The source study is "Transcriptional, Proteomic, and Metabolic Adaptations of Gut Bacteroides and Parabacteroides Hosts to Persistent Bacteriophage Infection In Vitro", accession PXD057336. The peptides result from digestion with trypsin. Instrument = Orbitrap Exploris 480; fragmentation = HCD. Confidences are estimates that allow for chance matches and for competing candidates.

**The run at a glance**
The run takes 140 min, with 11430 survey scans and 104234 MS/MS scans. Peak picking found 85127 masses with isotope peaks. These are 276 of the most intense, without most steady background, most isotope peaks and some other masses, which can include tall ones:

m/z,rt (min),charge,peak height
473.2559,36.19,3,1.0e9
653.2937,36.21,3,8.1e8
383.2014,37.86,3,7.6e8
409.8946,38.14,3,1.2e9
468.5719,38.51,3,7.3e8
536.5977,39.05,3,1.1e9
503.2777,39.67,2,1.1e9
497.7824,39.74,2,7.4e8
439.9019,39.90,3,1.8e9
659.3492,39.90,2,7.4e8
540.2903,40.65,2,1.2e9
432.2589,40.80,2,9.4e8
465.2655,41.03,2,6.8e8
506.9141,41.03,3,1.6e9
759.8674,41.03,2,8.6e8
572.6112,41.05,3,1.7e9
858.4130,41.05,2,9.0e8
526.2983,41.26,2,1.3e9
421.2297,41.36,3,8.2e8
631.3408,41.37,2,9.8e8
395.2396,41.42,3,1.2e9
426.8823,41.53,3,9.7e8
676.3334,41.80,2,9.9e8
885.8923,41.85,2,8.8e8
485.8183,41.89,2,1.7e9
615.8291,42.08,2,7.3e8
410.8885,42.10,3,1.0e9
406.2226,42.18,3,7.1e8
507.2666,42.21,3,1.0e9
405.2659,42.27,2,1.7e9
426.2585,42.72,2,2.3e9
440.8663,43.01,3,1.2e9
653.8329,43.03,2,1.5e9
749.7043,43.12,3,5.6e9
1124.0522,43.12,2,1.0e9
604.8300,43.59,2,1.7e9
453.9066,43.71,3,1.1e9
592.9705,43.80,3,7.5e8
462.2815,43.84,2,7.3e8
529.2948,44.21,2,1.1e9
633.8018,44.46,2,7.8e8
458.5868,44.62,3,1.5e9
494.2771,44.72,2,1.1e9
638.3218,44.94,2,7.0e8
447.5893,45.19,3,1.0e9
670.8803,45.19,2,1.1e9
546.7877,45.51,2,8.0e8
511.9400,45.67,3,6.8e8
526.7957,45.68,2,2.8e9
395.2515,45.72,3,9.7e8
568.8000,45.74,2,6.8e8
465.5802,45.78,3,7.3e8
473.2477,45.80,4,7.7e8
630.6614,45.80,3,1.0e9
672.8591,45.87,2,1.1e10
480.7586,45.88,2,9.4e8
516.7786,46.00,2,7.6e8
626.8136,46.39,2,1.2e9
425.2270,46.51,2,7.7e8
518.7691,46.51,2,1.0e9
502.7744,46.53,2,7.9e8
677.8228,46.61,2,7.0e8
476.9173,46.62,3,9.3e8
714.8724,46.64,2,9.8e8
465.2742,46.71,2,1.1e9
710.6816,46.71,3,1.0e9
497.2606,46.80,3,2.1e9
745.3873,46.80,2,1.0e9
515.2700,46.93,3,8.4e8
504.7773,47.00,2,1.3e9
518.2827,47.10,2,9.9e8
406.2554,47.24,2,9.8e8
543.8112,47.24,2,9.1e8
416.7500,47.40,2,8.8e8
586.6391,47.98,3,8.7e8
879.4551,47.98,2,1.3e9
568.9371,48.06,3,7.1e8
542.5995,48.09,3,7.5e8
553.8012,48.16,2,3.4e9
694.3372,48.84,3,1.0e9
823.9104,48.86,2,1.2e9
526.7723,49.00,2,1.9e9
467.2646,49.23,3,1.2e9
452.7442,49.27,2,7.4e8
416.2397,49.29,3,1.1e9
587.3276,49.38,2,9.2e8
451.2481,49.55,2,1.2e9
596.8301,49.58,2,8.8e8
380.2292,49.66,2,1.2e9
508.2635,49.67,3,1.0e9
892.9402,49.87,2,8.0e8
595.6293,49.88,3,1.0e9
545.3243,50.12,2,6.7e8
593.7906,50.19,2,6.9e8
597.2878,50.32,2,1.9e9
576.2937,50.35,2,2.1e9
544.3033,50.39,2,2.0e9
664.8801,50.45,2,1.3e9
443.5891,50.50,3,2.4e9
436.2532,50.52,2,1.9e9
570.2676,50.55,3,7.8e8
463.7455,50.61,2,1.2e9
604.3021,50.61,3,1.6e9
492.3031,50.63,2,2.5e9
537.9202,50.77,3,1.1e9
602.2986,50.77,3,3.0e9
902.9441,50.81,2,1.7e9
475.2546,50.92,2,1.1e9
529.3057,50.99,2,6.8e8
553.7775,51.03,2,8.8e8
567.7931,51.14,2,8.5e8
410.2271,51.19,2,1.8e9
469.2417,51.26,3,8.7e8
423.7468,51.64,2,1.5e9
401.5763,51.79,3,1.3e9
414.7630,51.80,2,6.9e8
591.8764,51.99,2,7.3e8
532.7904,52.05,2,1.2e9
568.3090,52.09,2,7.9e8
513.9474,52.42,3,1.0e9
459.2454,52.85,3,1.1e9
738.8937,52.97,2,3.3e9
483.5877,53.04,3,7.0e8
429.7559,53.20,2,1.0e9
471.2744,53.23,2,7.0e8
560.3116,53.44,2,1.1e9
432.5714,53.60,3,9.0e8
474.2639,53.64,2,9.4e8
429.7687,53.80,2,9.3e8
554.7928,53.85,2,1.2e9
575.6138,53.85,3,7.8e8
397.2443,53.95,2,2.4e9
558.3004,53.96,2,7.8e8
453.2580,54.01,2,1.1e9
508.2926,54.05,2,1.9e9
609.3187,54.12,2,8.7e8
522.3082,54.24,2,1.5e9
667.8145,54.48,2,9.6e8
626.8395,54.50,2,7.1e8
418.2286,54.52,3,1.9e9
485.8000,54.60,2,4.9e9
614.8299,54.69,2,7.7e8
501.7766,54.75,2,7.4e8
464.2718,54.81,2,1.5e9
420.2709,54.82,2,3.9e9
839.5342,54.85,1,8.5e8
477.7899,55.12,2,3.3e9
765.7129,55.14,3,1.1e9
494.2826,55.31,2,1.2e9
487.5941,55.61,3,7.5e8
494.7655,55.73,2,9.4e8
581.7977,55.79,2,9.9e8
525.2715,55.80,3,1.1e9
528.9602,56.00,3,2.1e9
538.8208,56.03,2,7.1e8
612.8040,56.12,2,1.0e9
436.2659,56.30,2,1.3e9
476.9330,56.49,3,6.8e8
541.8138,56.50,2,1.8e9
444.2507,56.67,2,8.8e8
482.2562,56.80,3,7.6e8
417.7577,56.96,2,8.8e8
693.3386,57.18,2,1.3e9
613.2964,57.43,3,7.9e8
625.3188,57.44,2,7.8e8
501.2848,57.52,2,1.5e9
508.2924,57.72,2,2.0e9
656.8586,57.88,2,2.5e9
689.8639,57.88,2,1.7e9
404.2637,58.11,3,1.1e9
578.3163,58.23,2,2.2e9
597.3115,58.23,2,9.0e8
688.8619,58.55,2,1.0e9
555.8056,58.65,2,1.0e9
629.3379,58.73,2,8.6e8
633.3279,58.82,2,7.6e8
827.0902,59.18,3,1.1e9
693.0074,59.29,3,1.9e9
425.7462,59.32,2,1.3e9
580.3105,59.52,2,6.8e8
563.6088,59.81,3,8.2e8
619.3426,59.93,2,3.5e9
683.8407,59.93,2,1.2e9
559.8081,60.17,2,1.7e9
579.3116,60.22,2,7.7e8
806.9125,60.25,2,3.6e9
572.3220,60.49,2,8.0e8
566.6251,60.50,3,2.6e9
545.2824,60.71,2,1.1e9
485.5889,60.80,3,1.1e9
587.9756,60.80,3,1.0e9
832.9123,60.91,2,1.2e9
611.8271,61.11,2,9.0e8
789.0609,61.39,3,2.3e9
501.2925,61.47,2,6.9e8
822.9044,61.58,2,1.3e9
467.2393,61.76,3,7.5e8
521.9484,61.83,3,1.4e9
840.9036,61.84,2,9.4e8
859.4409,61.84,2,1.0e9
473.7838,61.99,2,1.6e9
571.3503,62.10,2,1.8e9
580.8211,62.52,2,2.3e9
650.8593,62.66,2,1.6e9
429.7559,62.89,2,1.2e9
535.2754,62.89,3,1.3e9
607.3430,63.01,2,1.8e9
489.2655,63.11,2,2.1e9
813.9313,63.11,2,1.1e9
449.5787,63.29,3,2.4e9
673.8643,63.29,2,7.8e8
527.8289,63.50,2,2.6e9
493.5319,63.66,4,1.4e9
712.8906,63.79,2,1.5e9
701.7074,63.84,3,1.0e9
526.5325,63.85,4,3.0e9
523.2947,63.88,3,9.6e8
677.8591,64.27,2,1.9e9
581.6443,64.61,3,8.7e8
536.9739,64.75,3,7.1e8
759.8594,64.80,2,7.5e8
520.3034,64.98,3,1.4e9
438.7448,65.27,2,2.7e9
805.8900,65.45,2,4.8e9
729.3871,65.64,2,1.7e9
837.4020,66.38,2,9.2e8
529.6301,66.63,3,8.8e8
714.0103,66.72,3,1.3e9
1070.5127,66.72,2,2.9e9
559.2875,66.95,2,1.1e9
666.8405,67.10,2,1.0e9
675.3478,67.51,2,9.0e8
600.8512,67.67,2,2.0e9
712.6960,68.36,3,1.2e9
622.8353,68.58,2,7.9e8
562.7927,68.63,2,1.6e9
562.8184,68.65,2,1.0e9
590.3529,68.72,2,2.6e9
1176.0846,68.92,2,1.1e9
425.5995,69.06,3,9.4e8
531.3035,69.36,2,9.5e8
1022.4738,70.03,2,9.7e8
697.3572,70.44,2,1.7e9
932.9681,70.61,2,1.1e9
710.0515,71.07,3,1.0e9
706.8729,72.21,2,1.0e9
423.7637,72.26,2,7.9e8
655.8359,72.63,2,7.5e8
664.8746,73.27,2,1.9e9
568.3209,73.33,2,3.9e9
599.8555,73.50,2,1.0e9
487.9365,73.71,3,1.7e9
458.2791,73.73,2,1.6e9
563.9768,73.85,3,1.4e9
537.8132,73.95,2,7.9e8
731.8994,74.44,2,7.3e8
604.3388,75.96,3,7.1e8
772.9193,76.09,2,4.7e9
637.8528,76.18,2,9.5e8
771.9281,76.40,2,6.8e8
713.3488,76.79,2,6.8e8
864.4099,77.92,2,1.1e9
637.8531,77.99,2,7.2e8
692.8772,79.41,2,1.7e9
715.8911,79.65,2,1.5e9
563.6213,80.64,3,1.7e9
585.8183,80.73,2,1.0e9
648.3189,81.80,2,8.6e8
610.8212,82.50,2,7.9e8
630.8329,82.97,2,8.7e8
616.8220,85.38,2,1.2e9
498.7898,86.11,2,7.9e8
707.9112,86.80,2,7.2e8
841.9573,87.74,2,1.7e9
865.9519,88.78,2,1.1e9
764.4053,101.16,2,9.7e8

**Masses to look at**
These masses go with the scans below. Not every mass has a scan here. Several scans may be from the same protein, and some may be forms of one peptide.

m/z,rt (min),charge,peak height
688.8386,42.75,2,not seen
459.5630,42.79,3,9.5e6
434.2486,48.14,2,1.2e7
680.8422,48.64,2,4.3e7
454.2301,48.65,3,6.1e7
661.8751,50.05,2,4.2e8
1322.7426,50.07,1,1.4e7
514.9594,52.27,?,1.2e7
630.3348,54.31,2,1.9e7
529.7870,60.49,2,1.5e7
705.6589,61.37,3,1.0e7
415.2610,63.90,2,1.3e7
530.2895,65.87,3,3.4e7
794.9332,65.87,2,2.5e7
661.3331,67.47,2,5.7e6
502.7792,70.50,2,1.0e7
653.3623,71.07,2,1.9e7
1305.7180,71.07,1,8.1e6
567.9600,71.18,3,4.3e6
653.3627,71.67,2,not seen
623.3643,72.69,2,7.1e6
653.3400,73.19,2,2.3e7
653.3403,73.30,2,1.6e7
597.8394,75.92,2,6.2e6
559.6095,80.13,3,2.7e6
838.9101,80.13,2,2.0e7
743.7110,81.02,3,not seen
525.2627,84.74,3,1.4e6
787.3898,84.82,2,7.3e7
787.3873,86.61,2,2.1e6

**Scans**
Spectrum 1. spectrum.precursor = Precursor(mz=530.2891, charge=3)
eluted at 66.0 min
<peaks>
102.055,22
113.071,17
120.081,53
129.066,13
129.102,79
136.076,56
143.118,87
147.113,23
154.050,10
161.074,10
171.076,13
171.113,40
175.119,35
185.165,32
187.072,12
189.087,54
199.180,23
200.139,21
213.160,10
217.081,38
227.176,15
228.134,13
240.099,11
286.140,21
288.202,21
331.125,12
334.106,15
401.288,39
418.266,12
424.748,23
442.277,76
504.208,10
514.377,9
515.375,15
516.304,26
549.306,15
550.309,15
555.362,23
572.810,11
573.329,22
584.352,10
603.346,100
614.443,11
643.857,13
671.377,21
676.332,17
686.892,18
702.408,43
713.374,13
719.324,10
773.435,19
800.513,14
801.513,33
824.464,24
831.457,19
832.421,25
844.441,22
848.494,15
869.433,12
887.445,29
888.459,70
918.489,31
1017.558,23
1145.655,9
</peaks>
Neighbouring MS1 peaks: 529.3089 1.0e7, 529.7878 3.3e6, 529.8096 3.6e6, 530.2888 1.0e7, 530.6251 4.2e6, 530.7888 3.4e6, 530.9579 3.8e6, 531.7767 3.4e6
Possible sequences: {"SENIKVSEVSDILR": "99%"}
Identified fragments: y1+ 175.119 | y2+ 288.202 | y3+ 401.288 | y5+ 603.346 | y6+ 702.408 | y7+ 831.457 | y8+ 918.489 | y9+ 1017.558 | y10+ 1145.655 | y10++ 573.329 | y12++ 686.892 | b2+ 217.081 | b3+ 331.125 | b6+ 671.377 | b8+ 887.445 | b8-H2O+ 869.433 | a2+ 189.087 | Imm-E 102.055
Looks chimeric with: AVDAM[Oxidation]IPIGR (2+, m/z 529.79): b2+ 171.113 | b3+ 286.140 | y4+ 442.277 | b5+ 504.208 | y5+ 555.362 | y7+ 773.435 | y8+ 888.459

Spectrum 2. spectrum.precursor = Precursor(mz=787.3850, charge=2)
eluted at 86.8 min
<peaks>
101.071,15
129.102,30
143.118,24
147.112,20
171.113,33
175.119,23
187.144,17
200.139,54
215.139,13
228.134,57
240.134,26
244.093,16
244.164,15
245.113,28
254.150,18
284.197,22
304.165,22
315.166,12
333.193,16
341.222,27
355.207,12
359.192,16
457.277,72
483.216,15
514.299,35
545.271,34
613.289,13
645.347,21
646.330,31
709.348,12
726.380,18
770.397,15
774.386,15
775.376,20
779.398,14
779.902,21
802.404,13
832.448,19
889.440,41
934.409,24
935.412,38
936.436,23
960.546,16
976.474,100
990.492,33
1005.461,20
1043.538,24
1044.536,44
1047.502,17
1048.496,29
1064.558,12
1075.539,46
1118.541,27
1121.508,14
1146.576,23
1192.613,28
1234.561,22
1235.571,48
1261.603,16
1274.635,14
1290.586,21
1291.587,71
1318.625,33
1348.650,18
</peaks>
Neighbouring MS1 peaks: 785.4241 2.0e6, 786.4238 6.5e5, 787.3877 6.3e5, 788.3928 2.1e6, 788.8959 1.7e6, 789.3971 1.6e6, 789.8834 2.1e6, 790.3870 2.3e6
Possible sequences: {"GLIGGELC[Carbamidomethyl]EMPLER": "90%"}
Identified fragments: y1+ 175.119 | y2+ 304.165 | y4+ 514.299 | y5+ 645.347 | y6+ 774.386 | y7+ 934.409 | y8+ 1047.502 | y11+ 1290.586 | b2+ 171.113 | b3+ 284.197 | b4+ 341.222 | a2+ 143.118

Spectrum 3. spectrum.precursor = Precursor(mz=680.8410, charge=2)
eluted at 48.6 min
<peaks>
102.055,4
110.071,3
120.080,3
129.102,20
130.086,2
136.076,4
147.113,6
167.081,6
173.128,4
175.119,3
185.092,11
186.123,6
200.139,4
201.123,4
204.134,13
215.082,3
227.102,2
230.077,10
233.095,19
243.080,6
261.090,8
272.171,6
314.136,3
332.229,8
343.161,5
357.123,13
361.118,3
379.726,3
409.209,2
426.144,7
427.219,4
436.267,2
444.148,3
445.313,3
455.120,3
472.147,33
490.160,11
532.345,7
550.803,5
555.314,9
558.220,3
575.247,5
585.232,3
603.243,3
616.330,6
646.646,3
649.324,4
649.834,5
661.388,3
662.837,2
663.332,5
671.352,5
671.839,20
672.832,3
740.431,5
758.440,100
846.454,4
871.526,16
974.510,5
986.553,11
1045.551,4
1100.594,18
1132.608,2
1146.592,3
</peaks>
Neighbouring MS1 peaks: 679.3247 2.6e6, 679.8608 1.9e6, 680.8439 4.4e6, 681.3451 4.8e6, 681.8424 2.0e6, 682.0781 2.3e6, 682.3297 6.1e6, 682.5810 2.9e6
Possible sequences: {"EMNDLPESLKGK": "99%"}
Identified fragments: y1+ 147.113 | y2+ 204.134 | y3+ 332.229 | y4+ 445.313 | y5+ 532.345 | y6+ 661.388 | y7+ 758.440 | y7++ 379.726 | y8+ 871.526 | y8++ 436.267 | y9+ 986.553 | y10+ 1100.594 | y10++ 550.803 | b2+ 261.090 | b4+ 490.160 | b5+ 603.243 | y1-H2O+ 129.102 | y1-NH3+ 130.086 | y2-H2O+ 186.123 | y7-H2O+ 740.431 | b2-H2O+ 243.080 | b3-H2O+ 357.123 | b4-H2O+ 472.147 | b5-H2O+ 585.232 | a1+ 102.055 | a2+ 233.095 | a5+ 575.247 | prec-H2O++ 671.839 | internal SL-CO 173.128 | internal SL 201.123 | internal PE 227.102 | internal ND 230.077 | internal PES 314.136 | internal NDL 343.161 | internal MND 361.118 | internal LPES 427.219 | internal PESLK 555.314

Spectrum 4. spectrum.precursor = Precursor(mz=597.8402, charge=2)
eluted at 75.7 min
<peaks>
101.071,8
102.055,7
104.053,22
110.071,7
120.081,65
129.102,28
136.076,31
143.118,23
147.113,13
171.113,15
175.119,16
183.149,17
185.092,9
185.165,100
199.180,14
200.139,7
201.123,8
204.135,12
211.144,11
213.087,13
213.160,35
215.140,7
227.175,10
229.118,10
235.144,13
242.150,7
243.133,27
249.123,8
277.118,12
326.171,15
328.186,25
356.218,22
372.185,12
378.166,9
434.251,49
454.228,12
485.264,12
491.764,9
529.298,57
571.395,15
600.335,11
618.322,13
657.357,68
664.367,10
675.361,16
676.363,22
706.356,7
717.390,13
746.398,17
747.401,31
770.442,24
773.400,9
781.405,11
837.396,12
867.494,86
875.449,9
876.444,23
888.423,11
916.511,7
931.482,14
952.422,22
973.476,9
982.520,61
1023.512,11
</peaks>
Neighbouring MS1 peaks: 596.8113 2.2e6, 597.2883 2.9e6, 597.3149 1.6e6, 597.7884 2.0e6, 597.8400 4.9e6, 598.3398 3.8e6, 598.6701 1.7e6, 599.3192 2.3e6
Possible sequences: {"VIDPLGAPLDGK": "99%"}
Identified fragments: y1+ 147.113 | y2+ 204.135 | y5+ 529.298 | y6+ 600.335 | y7+ 657.357 | y8+ 770.442 | y9+ 867.494 | y9++ 434.251 | y10+ 982.520 | y10++ 491.764 | b2+ 213.160 | b3+ 328.186 | y1-H2O+ 129.102 | a2+ 185.165 | internal LG-CO 143.118 | internal LG 171.113 | internal PL-CO 183.149 | internal DP-CO 185.092 | internal ID-CO 201.123 | internal PL 211.144 | internal DP 213.087 | internal ID 229.118 | internal LGA 242.150 | internal IDP 326.171

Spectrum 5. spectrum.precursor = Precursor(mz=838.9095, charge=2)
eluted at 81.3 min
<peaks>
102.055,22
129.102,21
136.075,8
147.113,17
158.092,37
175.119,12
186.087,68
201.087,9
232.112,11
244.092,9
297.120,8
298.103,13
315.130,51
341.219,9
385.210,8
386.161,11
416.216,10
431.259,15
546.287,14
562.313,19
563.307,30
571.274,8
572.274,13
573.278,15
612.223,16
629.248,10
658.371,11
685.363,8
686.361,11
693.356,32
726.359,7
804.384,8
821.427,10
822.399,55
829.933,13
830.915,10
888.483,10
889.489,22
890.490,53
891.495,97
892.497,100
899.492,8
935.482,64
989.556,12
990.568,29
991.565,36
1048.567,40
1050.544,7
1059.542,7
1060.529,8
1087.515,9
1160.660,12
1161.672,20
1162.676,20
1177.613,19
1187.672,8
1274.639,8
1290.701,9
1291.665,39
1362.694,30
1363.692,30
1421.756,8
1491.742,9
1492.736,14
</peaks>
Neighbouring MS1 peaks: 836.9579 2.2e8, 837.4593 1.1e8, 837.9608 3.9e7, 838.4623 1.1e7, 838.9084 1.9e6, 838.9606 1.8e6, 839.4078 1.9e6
Possible sequences: {"NAEANELLEFDNGIK": "99%"}
Identified fragments: y1+ 147.113 | y4+ 431.259 | y5+ 546.287 | y6+ 693.356 | y7+ 822.399 | y8+ 935.482 | y9+ 1048.567 | y10+ 1177.613 | y11+ 1291.665 | y12+ 1362.694 | y13+ 1491.742 | b2+ 186.087 | b3+ 315.130 | b4+ 386.161 | b6+ 629.248 | y1-H2O+ 129.102 | y7-H2O+ 804.384 | y11-NH3+ 1274.639 | b3-H2O+ 297.120 | b3-NH3+ 298.103 | b6-NH3+ 612.223 | a2+ 158.092 | internal AE 201.087 | internal NE 244.092 | Imm-E 102.055 | y12+ isotope 1363.692 | y13+ isotope 1492.736

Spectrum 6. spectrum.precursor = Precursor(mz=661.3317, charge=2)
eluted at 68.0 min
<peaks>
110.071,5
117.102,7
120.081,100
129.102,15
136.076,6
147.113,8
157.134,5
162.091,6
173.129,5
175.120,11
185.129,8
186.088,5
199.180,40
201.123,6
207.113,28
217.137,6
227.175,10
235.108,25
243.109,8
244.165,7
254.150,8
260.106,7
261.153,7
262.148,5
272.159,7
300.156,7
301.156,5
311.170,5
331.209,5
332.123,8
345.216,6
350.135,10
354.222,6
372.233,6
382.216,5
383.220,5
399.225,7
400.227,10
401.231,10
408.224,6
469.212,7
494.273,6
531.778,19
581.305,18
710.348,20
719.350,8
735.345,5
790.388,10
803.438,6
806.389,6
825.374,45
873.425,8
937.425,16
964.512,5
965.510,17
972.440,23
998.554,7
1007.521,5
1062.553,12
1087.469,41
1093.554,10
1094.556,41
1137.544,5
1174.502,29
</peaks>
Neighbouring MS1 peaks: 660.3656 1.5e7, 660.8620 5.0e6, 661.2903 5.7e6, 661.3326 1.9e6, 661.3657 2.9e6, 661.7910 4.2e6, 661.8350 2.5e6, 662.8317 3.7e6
Possible sequences: {"IASIM[Oxidation]AGEGMLGR": "85%", "IASIMAGEGM[Oxidation]LGR": "5%"}
Localization is not certain.
Identified fragments for the first candidate: y1+ 175.120 | y7+ 719.350 | y8+ 790.388 | y9+ 937.425 | y9++ 469.212 | y11+ 1137.544 | b2+ 185.129 | b3+ 272.159 | y9-CH4SO+ 873.425 | b3-H2O+ 254.150 | a2+ 157.134 | a3+ 244.165
Looks chimeric with: FSDFDESYGVR (2+, m/z 661.29): b2+ 235.108 | y3+ 331.209 | b3+ 350.135 | y4+ 494.273 | y5+ 581.305 | y6+ 710.348 | y7+ 825.374 | y8+ 972.440 | y9+ 1087.469 | y10+ 1174.502

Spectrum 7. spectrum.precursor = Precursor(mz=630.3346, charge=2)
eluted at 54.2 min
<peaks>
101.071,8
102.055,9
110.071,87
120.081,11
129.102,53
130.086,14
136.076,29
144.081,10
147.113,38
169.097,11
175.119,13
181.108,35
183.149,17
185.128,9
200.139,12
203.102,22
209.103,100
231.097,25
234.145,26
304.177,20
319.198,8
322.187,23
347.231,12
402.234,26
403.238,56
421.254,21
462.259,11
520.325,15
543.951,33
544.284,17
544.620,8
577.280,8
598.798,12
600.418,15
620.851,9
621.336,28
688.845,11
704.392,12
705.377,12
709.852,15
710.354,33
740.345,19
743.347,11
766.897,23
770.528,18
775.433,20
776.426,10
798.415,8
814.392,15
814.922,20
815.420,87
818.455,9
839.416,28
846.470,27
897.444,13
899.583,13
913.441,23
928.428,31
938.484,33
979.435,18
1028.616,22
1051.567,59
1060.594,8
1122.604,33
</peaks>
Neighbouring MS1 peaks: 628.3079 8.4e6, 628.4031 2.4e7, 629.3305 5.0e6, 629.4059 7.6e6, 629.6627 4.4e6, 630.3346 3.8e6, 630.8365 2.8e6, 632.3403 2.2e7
Possible sequences: {"HALVVYDDLSK": "99%"}
Identified fragments: y1+ 147.113 | y2+ 234.145 | y3+ 347.231 | y4+ 462.259 | y5+ 577.280 | y6+ 740.345 | y7+ 839.416 | y8+ 938.484 | y9+ 1051.567 | y10+ 1122.604 | b2+ 209.103 | b3+ 322.187 | b4+ 421.254 | b5+ 520.325 | b7+ 798.415 | b8+ 913.441 | y1-H2O+ 129.102 | y1-NH3+ 130.086 | b3-H2O+ 304.177 | a2+ 181.108 | prec-H2O++ 621.336 | internal AL 185.128 | Imm-H 110.071 | Imm-Y 136.076

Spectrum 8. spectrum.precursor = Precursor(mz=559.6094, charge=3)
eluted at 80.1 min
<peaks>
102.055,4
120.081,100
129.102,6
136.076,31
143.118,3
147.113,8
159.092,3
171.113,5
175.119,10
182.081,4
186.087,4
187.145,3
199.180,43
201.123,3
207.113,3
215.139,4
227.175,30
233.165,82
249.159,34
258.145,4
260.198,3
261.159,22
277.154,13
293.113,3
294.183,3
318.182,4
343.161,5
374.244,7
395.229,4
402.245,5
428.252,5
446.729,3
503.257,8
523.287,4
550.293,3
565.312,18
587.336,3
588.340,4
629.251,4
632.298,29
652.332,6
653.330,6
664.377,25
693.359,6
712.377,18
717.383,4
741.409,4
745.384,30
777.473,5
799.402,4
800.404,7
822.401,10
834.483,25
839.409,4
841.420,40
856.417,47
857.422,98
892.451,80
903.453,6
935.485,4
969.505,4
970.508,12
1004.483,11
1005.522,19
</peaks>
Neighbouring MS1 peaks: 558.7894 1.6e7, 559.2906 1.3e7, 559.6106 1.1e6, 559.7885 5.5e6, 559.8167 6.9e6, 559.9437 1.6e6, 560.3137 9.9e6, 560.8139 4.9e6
Same neutral mass as scan 5, at another charge. Recurring here: scan 5's b2+, b6+, y1+, y6+, y7+ and y8+.
Possible sequences: {"NAEANELLEFDNGIK": "90%"}
Identified fragments: y1+ 147.113 | y2+ 260.198 | y6+ 693.359 | y7+ 822.401 | y8+ 935.485 | b2+ 186.087 | b6+ 629.251 | y1-H2O+ 129.102 | Imm-E 102.055 | Imm-F 120.081
Looks chimeric with: FLGFEQTFK (2+, m/z 558.79): b2+ 261.159 | y2+ 294.183 | b3+ 318.182 | y3+ 395.229 | y4+ 523.287 | y5+ 652.332 | y6+ 799.402 | y7+ 856.417 | y8+ 969.505

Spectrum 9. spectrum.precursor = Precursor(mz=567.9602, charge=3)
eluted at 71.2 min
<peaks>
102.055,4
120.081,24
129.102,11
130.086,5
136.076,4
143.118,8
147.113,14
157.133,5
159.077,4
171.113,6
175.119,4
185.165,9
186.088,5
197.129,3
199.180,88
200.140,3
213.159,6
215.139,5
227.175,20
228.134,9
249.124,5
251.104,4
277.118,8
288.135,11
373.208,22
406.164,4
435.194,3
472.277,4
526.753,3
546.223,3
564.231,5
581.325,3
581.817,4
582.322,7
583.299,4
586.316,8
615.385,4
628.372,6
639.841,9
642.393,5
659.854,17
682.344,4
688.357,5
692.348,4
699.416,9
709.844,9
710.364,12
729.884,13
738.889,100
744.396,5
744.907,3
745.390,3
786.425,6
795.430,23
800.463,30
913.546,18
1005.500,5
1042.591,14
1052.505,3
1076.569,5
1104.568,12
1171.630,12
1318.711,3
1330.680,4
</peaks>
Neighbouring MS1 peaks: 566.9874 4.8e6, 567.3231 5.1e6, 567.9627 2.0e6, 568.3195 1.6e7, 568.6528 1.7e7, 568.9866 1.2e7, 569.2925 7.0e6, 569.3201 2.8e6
Possible sequences: {"GLIGGELC[Carbamidomethyl]EMPLERK": "90%"}
Identified fragments: y1+ 147.113 | y5+ 642.393 | y12++ 709.844 | b2+ 171.113 | y1-H2O+ 129.102 | y1-NH3+ 130.086 | a2+ 143.118 | Imm-E 102.055
Looks chimeric with: IIGTFEEITARVPEK (3+, m/z 568.32): b2+ 227.175 | y3+ 373.208 | y4+ 472.277 | y6+ 699.416 | y7+ 800.463 | y8+ 913.546 | y9+ 1042.591 | y10+ 1171.630

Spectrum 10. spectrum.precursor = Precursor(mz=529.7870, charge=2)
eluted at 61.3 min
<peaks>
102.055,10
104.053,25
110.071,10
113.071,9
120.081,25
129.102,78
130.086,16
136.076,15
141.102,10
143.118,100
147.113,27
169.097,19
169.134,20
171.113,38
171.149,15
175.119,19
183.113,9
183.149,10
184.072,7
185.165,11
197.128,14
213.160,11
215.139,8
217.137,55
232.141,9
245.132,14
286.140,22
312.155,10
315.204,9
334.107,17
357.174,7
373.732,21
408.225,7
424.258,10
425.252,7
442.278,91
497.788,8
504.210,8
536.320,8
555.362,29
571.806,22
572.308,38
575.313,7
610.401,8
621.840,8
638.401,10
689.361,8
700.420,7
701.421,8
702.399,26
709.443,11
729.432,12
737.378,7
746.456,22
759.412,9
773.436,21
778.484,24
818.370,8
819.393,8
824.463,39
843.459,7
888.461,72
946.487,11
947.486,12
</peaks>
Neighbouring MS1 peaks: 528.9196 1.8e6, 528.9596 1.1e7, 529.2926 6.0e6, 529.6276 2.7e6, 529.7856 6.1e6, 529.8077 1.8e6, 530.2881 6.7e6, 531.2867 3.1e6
Possible sequences: {"AVDAM[Oxidation]IPIGR": "99%"}
Identified fragments: y1+ 175.119 | y2+ 232.141 | y4+ 442.278 | y5+ 555.362 | y6+ 702.399 | y7+ 773.436 | y8+ 888.461 | b2+ 171.113 | b3+ 286.140 | b4+ 357.174 | b5+ 504.210 | y4-NH3+ 425.252 | y6-CH4SO+ 638.401 | y8-CH4SO+ 824.463 | a2+ 143.118 | prec-CH4SO++ 497.788 | internal DAM[Oxidation] 334.107 | Imm-M 104.053

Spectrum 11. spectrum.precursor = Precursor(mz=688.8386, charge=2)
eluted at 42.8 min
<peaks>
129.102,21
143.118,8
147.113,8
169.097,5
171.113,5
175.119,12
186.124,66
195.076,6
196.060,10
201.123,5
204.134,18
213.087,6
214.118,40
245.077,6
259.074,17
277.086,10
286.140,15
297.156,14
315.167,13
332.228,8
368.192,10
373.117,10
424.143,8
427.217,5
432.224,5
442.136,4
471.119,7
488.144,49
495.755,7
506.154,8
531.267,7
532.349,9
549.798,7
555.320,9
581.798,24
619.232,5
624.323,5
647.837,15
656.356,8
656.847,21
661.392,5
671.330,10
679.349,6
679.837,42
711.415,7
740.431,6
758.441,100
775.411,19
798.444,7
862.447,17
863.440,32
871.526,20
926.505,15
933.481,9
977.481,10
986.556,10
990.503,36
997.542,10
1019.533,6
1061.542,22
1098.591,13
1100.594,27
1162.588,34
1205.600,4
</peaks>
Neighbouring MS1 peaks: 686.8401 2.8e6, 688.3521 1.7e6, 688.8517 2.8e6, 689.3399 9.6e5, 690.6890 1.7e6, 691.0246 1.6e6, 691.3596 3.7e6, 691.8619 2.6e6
Against scan 3, the neutral mass is about 16.00 Da heavier. Recurring here: scan 3's y2+, y3+, y5+, y6+, y7+, y8+, y9+ and y10+. Shifted by that mass: that scan's b2+ to 277.086, b4+ to 506.154, b5+ to 619.232.
Possible sequences: {"EM[Oxidation]NDLPESLKGK": "99%"}
Identified fragments: y1+ 147.113 | y2+ 204.134 | y3+ 332.228 | y5+ 532.349 | y6+ 661.392 | y7+ 758.441 | y8+ 871.526 | y9+ 986.556 | y10+ 1100.594 | y11++ 624.323 | b2+ 277.086 | b4+ 506.154 | b5+ 619.232 | y1-H2O+ 129.102 | y2-H2O+ 186.124 | y7-H2O+ 740.431 | b2-CH4SO+ 213.087 | b2-H2O+ 259.074 | b3-H2O+ 373.117 | b4-H2O+ 488.144 | prec-H2O++ 679.837 | internal LPES 427.217
Looks chimeric with: NVTAGASPM[Oxidation]DIKR (2+, m/z 688.35): y1+ 175.119 | b2+ 214.118 | b3+ 315.167 | y6+ 775.411 | y7+ 862.447 | y8+ 933.481 | y9+ 990.503 | y10+ 1061.542 | y11+ 1162.588

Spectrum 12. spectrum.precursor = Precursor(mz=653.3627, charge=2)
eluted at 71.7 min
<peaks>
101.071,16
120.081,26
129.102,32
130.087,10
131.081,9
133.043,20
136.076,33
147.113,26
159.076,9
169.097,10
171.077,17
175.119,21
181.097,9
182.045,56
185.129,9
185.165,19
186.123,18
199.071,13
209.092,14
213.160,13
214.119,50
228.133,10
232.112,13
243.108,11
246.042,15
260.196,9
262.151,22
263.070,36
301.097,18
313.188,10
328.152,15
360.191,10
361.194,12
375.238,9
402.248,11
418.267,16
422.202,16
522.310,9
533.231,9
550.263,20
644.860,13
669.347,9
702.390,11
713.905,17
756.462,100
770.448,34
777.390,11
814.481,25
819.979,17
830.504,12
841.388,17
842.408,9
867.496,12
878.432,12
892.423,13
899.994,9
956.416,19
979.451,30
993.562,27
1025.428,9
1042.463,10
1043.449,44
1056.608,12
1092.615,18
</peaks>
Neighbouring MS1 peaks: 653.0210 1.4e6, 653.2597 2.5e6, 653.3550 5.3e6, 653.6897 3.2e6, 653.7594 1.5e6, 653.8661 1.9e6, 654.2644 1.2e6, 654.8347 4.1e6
Possible sequences: {"[Gln->pyro-Glu]-QPVNQPLQTGLK": "99%"}
Identified fragments: y1+ 147.113 | y2+ 260.196 | y4+ 418.267 | y7+ 756.462 | b2+ 209.092 | b4+ 422.202 | b5+ 550.263 | y1-H2O+ 129.102 | y1-NH3+ 130.087 | y8-NH3+ 867.496 | b5-NH3+ 533.231 | a2+ 181.097 | Imm-Q 101.071

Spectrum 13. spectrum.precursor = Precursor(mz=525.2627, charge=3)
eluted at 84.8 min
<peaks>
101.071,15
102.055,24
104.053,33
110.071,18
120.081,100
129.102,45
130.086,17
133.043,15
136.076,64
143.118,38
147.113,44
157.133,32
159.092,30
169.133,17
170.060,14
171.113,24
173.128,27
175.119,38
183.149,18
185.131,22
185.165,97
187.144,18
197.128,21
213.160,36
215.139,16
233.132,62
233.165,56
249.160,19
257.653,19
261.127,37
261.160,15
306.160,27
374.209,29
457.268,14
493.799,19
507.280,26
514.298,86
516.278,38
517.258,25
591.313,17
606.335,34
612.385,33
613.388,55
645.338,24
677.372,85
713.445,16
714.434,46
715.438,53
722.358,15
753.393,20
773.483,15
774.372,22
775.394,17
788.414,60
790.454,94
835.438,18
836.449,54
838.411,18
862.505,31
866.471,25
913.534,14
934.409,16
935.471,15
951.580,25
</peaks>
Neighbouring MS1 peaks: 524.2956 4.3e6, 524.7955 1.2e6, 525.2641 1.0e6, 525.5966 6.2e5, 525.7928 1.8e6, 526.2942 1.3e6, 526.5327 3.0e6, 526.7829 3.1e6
Same neutral mass as scan 2, at another charge, but 2 min earlier. Shared peaks include that scan's b2+, y1+, y4+, y5+ and y7+.
Possible sequences: {"GLIGGELC[Carbamidomethyl]EMPLER": "90%"}
Identified fragments: y1+ 175.119 | y4+ 514.298 | y4++ 257.653 | y5+ 645.338 | y7+ 934.409 | b2+ 171.113 | a2+ 143.118 | Imm-E 102.055 | Imm-M 104.053 | Imm-C(cam) 133.043

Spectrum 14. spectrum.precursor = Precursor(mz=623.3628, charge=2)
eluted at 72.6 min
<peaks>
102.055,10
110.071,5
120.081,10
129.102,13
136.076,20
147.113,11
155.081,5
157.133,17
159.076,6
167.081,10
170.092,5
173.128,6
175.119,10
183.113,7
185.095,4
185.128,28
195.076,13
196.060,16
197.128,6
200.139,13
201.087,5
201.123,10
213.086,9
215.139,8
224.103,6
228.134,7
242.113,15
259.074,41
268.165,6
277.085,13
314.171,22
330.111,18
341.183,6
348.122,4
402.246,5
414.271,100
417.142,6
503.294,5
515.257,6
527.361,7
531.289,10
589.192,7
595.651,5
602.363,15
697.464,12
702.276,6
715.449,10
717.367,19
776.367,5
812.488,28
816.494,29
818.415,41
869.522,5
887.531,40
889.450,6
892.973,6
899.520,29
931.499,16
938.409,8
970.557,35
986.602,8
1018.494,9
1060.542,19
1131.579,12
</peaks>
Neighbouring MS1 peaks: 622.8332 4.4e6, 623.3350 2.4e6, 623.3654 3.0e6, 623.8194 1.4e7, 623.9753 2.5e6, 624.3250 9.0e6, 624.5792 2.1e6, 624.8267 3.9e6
Possible sequences: {"ASTVATIVNTLR": "99%"}
Identified fragments: y1+ 175.119 | y4+ 503.294 | y5+ 602.363 | y6+ 715.449 | y7+ 816.494 | y8+ 887.531 | y9+ 986.602 | b2+ 159.076 | y8-H2O+ 869.522 | b3-H2O+ 242.113 | b4-H2O+ 341.183
Looks chimeric with: IAEITWEQVR (2+, m/z 622.83): b2+ 185.128 | b3+ 314.171 | y3+ 402.246 | y4+ 531.289 | y5+ 717.367 | y6+ 818.415 | y7+ 931.499 | y8+ 1060.542 | y9+ 1131.579

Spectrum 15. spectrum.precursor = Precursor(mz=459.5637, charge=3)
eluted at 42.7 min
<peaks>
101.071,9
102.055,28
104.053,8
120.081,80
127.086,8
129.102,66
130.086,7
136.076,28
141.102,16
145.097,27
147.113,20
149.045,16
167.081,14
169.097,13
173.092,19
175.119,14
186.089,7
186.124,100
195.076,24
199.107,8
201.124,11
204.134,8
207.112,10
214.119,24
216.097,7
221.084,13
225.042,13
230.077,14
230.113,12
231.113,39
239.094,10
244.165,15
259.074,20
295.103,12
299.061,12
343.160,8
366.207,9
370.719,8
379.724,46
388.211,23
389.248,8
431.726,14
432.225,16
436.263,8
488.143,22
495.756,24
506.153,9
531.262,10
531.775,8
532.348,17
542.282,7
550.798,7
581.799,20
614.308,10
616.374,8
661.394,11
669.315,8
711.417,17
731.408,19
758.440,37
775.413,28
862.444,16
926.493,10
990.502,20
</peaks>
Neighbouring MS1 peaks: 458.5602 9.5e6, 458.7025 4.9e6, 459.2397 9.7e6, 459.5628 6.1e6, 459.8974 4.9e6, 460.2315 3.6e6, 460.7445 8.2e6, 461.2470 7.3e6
Same neutral mass as scan 11, at another charge and at about the same time. Shared peaks include that scan's b4+, y1+, y2+, y5+, y6+ and y7+.
Possible sequences: {"EM[Oxidation]NDLPESLKGK": "99%"}
Identified fragments: y1+ 147.113 | y2+ 204.134 | y5+ 532.348 | y6+ 661.394 | y7+ 758.440 | y7++ 379.724 | y8++ 436.263 | y10++ 550.798 | b4+ 506.153 | y1-H2O+ 129.102 | y1-NH3+ 130.086 | y2-H2O+ 186.124 | y7-H2O++ 370.719 | y10-NH3++ 542.282 | b2-H2O+ 259.074 | b4-H2O+ 488.143 | a1+ 102.055 | internal NDL 343.160 | Imm-M 104.053

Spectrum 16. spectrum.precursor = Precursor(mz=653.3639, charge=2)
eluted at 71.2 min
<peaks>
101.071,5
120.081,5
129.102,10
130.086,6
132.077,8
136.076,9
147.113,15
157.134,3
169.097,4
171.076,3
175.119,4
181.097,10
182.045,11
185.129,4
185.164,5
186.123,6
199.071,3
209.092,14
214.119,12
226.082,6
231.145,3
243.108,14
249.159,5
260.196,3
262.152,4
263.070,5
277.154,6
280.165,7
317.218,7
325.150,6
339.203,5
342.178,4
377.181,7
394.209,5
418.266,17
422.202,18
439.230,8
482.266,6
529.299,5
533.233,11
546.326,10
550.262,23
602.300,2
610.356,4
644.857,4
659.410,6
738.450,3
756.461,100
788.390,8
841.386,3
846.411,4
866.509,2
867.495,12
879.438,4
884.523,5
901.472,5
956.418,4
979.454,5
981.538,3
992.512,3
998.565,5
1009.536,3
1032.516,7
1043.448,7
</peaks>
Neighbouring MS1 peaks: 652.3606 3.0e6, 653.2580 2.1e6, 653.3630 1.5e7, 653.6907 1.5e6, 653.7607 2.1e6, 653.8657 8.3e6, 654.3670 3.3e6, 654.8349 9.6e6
The same precursor as scan 12 and at about the same time. Recurring here: scan 12's b2+, b4+, b5+, y1+, y2+, y4+ and y7+.
Possible sequences: {"[Gln->pyro-Glu]-QPVNQPLQTGLK": "99%"}
Identified fragments: y1+ 147.113 | y2+ 260.196 | y3+ 317.218 | y4+ 418.266 | y5+ 546.326 | y6+ 659.410 | y7+ 756.461 | y8+ 884.523 | y9+ 998.565 | b2+ 209.092 | b4+ 422.202 | b5+ 550.262 | y1-H2O+ 129.102 | y1-NH3+ 130.086 | y5-NH3+ 529.299 | y7-H2O+ 738.450 | y8-H2O+ 866.509 | y8-NH3+ 867.495 | y9-NH3+ 981.538 | b5-NH3+ 533.233 | a2+ 181.097 | a3+ 280.165 | a4+ 394.209 | internal VN-CO 186.123 | internal VN 214.119 | internal NQ 243.108 | internal QPL 339.203 | internal VNQ 342.178 | internal PVNQ 439.230 | internal PLQTGL 610.356 | Imm-Q 101.071

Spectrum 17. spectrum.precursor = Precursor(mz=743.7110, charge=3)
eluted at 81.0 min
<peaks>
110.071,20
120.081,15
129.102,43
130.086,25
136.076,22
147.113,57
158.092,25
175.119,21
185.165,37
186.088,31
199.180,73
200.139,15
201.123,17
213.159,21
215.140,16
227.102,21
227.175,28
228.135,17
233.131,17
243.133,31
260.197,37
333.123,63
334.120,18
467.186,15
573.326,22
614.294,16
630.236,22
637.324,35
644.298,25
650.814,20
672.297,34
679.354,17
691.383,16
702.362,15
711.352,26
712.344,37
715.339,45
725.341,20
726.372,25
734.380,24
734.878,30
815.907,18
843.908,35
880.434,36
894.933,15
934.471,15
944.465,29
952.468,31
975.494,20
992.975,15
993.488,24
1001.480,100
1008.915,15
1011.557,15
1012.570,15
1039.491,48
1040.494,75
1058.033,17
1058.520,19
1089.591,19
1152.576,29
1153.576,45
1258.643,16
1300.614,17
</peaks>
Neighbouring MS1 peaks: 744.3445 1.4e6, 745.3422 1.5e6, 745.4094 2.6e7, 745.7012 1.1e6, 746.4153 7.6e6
Possible sequences: {"IINQEEVAREMNDLPESLK isolated at M+1": "90%"}
Identified fragments: y1+ 147.113 | y2+ 260.197 | y5+ 573.326 | y14++ 815.907 | y15++ 880.434 | y16++ 944.465 | y17++ 1001.480 | y18++ 1058.033 | b2+ 227.175 | y1-H2O+ 129.102 | y1-NH3+ 130.086 | y17-NH3++ 992.975 | a2+ 199.180

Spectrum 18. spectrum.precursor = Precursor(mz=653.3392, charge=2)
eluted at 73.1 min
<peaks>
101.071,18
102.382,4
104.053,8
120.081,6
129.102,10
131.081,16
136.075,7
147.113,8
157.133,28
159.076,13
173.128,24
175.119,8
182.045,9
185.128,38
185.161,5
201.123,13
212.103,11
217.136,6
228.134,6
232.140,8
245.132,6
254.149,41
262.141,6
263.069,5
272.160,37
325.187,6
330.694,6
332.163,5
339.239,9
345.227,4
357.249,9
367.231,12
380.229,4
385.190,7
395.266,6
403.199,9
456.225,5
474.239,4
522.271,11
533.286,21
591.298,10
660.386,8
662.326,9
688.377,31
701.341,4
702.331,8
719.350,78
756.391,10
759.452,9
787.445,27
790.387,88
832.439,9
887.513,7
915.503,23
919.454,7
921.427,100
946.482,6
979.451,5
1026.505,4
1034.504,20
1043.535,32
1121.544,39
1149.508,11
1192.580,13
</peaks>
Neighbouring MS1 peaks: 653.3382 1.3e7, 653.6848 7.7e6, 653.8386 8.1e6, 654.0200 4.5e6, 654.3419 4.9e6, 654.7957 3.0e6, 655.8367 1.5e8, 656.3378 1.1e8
Against scan 6, the neutral mass is about 15.98 Da lighter. Shared peaks include scan 6's b2+, b3+, y1+, y7+ and y8+. Moved by the same mass: that scan's y9+ to 921.427, y11+ to 1121.544.
Possible sequences: {"IASIMAGEGMLGR": "99%"}
Identified fragments: y1+ 175.119 | y2+ 232.140 | y3+ 345.227 | y5+ 533.286 | y6+ 662.326 | y7+ 719.350 | y8+ 790.387 | y9+ 921.427 | y10+ 1034.504 | y11+ 1121.544 | y12+ 1192.580 | b2+ 185.128 | b3+ 272.160 | y7-H2O+ 701.341 | b3-H2O+ 254.149 | b4-H2O+ 367.231 | a2+ 157.133 | internal AS-CO 131.081 | internal AS 159.076 | internal SI-CO 173.128 | internal SI 201.123 | internal IM-CO 217.136 | internal IM 245.132 | internal SIM 332.163 | internal ASIM 403.199 | Imm-M 104.053
Looks chimeric with: IDRFGVVQPNIQSLEDK (3+, m/z 653.35): y1+ 147.113 | y2+ 262.141 | y5+ 591.298 | b6+ 688.377 | b7+ 787.445 | y7+ 832.439 | b8+ 915.503 | y8+ 946.482 | y9+ 1043.535

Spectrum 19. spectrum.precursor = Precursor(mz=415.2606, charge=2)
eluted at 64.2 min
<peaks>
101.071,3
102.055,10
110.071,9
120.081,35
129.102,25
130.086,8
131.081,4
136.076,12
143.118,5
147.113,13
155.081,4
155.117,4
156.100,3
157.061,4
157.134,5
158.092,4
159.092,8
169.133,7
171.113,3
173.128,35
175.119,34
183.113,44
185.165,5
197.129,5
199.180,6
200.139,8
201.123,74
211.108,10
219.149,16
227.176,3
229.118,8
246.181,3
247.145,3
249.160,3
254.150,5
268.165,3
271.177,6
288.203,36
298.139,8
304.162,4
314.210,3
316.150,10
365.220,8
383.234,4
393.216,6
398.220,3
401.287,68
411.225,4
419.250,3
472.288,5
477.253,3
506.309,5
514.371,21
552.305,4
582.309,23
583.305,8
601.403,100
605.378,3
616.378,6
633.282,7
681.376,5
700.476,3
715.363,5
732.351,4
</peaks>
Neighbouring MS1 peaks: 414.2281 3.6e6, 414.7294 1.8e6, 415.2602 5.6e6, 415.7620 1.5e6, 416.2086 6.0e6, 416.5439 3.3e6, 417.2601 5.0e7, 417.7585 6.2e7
Possible sequences: {"EVSLILR": "95%"}
Identified fragments: y1+ 175.119 | y2+ 288.203 | y3+ 401.287 | y4+ 514.371 | y5+ 601.403 | y6+ 700.476 | b2+ 229.118 | b3+ 316.150 | y1-NH3+ 158.092 | y2-NH3+ 271.177 | b2-H2O+ 211.108 | b3-H2O+ 298.139 | b4-H2O+ 411.225 | a1+ 102.055 | a2+ 201.123 | internal LI-CO 199.180 | internal LI 227.176 | internal SLI 314.210

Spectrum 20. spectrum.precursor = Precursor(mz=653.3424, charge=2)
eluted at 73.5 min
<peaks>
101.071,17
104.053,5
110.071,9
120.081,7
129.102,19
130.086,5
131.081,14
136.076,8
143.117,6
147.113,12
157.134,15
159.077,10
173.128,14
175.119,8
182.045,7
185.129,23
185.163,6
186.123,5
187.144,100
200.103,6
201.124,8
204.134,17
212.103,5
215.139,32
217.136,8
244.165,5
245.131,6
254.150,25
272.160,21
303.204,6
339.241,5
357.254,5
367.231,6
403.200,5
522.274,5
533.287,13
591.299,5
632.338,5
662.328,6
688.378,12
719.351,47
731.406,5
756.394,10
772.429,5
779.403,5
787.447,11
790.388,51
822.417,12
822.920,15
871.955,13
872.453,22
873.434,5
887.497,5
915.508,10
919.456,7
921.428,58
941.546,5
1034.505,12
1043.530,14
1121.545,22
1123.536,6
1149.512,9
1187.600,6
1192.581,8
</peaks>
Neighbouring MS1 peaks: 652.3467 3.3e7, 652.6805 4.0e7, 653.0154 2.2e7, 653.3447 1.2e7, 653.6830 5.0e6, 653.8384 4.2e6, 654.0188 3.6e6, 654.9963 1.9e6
The same precursor as scan 18 and at about the same time. The peaks in common include scan 18's y5+, y6+, y7+, y8+, y9+, y10+, y11+ and y12+.
Possible sequences: {"IASIMAGEGMLGR": "90%"}
Identified fragments: y1+ 175.119 | y5+ 533.287 | y6+ 662.328 | y7+ 719.351 | y8+ 790.388 | y9+ 921.428 | y10+ 1034.505 | y11+ 1121.545 | y12+ 1192.581 | b2+ 185.129 | b3+ 272.160 | b3-H2O+ 254.150 | b4-H2O+ 367.231 | a2+ 157.134 | a3+ 244.165 | internal ASIM 403.200 | Imm-M 104.053

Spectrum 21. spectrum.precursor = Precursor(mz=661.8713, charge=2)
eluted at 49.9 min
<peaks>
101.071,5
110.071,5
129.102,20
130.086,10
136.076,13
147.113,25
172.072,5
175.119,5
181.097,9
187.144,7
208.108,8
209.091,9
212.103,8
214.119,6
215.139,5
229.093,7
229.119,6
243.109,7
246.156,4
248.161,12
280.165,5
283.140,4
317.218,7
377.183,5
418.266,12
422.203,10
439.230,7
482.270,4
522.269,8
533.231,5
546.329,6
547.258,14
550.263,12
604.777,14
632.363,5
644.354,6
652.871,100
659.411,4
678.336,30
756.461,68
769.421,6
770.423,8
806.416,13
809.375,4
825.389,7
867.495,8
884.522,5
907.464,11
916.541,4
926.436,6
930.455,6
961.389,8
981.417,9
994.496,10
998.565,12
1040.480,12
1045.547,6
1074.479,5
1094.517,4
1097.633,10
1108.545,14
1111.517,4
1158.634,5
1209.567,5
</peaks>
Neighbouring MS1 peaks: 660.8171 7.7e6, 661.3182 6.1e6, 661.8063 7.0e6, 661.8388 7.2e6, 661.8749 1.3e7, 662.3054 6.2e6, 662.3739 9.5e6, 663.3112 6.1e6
Against scan 16, this peptide measures about 17.01 Da heavier. Shared peaks include that scan's y1+, y3+, y4+, y5+, y6+, y7+, y8+ and y9+.
Possible sequences: {"QPVNQPLQTGLK": "90%"}
Identified fragments: y1+ 147.113 | y3+ 317.218 | y4+ 418.266 | y5+ 546.329 | y6+ 659.411 | y7+ 756.461 | y8+ 884.522 | y9+ 998.565 | y10+ 1097.633 | b4+ 439.230 | y1-H2O+ 129.102 | y1-NH3+ 130.086 | y8-NH3+ 867.495 | b2-H2O+ 208.108 | b2-NH3+ 209.091 | b4-NH3+ 422.203 | b5-NH3+ 550.263 | b10-H2O+ 1045.547 | b11-H2O+ 1158.634 | a1+ 101.071 | prec-H2O++ 652.871 | internal VN 214.119 | internal NQ 243.109
Looks chimeric with: LTNSTQGVFEAR (2+, m/z 661.84): y1+ 175.119 | b2+ 215.139 | y2+ 246.156 | y4+ 522.269 | y7+ 806.416 | y8+ 907.464 | y9+ 994.496 | y10+ 1108.545

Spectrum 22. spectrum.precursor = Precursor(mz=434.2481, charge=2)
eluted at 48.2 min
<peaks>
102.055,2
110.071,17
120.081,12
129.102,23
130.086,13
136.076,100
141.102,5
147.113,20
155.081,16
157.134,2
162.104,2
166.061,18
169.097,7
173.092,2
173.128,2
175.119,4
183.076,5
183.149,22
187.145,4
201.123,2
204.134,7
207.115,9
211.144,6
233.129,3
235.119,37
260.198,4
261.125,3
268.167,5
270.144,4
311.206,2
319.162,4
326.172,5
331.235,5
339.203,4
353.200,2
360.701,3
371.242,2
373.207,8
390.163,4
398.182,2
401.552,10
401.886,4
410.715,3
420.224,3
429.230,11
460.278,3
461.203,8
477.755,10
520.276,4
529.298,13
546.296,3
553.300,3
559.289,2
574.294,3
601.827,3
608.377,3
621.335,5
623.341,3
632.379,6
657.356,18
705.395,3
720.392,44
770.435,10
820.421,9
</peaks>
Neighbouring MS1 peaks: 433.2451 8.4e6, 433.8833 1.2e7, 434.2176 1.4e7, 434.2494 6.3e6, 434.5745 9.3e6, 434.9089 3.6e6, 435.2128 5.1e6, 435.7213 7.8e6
Relative to scan 4, this peptide measures about 327.18 Da lighter. The peaks in common include that scan's y1+, y2+, y5+, y7+ and y8+.
Possible sequences: {"PLGAPLDGK": "99%"}
Identified fragments: y1+ 147.113 | y2+ 204.134 | y3+ 319.162 | y5+ 529.298 | y7+ 657.356 | y8+ 770.435 | b2+ 211.144 | b3+ 268.167 | b4+ 339.203 | y1-H2O+ 129.102 | y1-NH3+ 130.086 | a2+ 183.149 | a4+ 311.206 | internal PLD 326.172

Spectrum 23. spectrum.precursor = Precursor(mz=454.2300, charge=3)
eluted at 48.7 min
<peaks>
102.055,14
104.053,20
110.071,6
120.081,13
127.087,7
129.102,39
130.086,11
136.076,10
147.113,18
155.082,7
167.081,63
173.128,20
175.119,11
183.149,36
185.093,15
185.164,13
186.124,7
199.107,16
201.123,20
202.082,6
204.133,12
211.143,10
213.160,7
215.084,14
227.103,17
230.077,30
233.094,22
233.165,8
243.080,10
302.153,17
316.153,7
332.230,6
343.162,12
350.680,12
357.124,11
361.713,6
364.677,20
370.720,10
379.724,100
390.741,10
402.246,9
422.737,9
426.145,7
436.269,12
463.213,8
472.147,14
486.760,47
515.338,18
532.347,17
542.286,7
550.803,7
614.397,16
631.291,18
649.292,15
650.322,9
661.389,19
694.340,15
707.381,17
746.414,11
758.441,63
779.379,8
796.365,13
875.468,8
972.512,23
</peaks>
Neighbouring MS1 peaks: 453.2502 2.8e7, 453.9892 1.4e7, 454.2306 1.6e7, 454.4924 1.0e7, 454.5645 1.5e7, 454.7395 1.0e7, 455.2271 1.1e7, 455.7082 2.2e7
The same neutral mass as scan 3, at another charge and at about the same time. Recurring here: scan 3's y2+, y3+, y5+, y6+, y7+, y7++, y8++ and y10++.
Possible sequences: {"EMNDLPESLKGK": "99%"}
Identified fragments: y1+ 147.113 | y2+ 204.133 | y3+ 332.230 | y5+ 532.347 | y6+ 661.389 | y7+ 758.441 | y7++ 379.724 | y8++ 436.269 | y10++ 550.803 | y1-H2O+ 129.102 | y1-NH3+ 130.086 | y2-H2O+ 186.124 | y7-H2O++ 370.720 | y10-NH3++ 542.286 | b2-H2O+ 243.080 | b3-H2O+ 357.124 | b4-H2O+ 472.147 | a1+ 102.055 | a2+ 233.094 | internal NDL 343.162 | Imm-M 104.053

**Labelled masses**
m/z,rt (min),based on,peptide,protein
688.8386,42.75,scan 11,EM[Oxidation]NDLPESLKGK,atpA
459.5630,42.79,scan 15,EM[Oxidation]NDLPESLKGK,atpA
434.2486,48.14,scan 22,PLGAPLDGK,atpA
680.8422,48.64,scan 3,EMNDLPESLKGK,atpA
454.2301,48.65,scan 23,EMNDLPESLKGK,atpA
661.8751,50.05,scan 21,QPVNQPLQTGLK,atpA
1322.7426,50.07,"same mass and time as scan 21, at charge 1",QPVNQPLQTGLK,atpA
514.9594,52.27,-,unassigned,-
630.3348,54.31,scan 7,HALVVYDDLSK,atpA
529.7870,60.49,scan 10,AVDAM[Oxidation]IPIGR,atpA
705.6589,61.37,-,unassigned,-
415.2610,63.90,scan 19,EVSLILR,atpA
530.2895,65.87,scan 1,SENIKVSEVSDILR,atpA
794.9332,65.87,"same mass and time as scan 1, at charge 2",SENIKVSEVSDILR,atpA
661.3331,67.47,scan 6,IASIM[Oxidation]AGEGMLGR (site uncertain),atpA
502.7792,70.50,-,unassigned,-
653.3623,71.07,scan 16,[Gln->pyro-Glu]-QPVNQPLQTGLK,atpA
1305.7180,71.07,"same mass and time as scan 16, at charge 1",[Gln->pyro-Glu]-QPVNQPLQTGLK,atpA
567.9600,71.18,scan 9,GLIGGELC[Carbamidomethyl]EMPLERK,atpA
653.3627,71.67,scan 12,[Gln->pyro-Glu]-QPVNQPLQTGLK,atpA
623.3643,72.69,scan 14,ASTVATIVNTLR,atpA
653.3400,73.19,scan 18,IASIMAGEGMLGR,atpA
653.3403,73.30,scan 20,IASIMAGEGMLGR,atpA
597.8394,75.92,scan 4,VIDPLGAPLDGK,atpA
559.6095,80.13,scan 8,NAEANELLEFDNGIK,atpA
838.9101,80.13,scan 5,NAEANELLEFDNGIK,atpA
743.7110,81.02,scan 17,IINQEEVAREMNDLPESLK isolated at M+1,atpA
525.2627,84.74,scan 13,GLIGGELC[Carbamidomethyl]EMPLER,atpA
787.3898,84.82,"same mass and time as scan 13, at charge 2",GLIGGELC[Carbamidomethyl]EMPLER,atpA
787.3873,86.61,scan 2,GLIGGELC[Carbamidomethyl]EMPLER,atpA

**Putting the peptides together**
- Scans 1, 2, 3, 4, 5, 6, 7, 8, 9, 10, 11, 12, 13, 14, 15, 16, 17, 18, 19, 20, 21, 22 and 23: 14 peptides of ATP synthase subunit alpha (atpA, A0A6N2U709, Bacteroides intestinalis). These scans cover residues 2-15, 48-62, 96-135, 143-164, 210-221, 263-273, 280-286 and 312-332 of its 528 residues.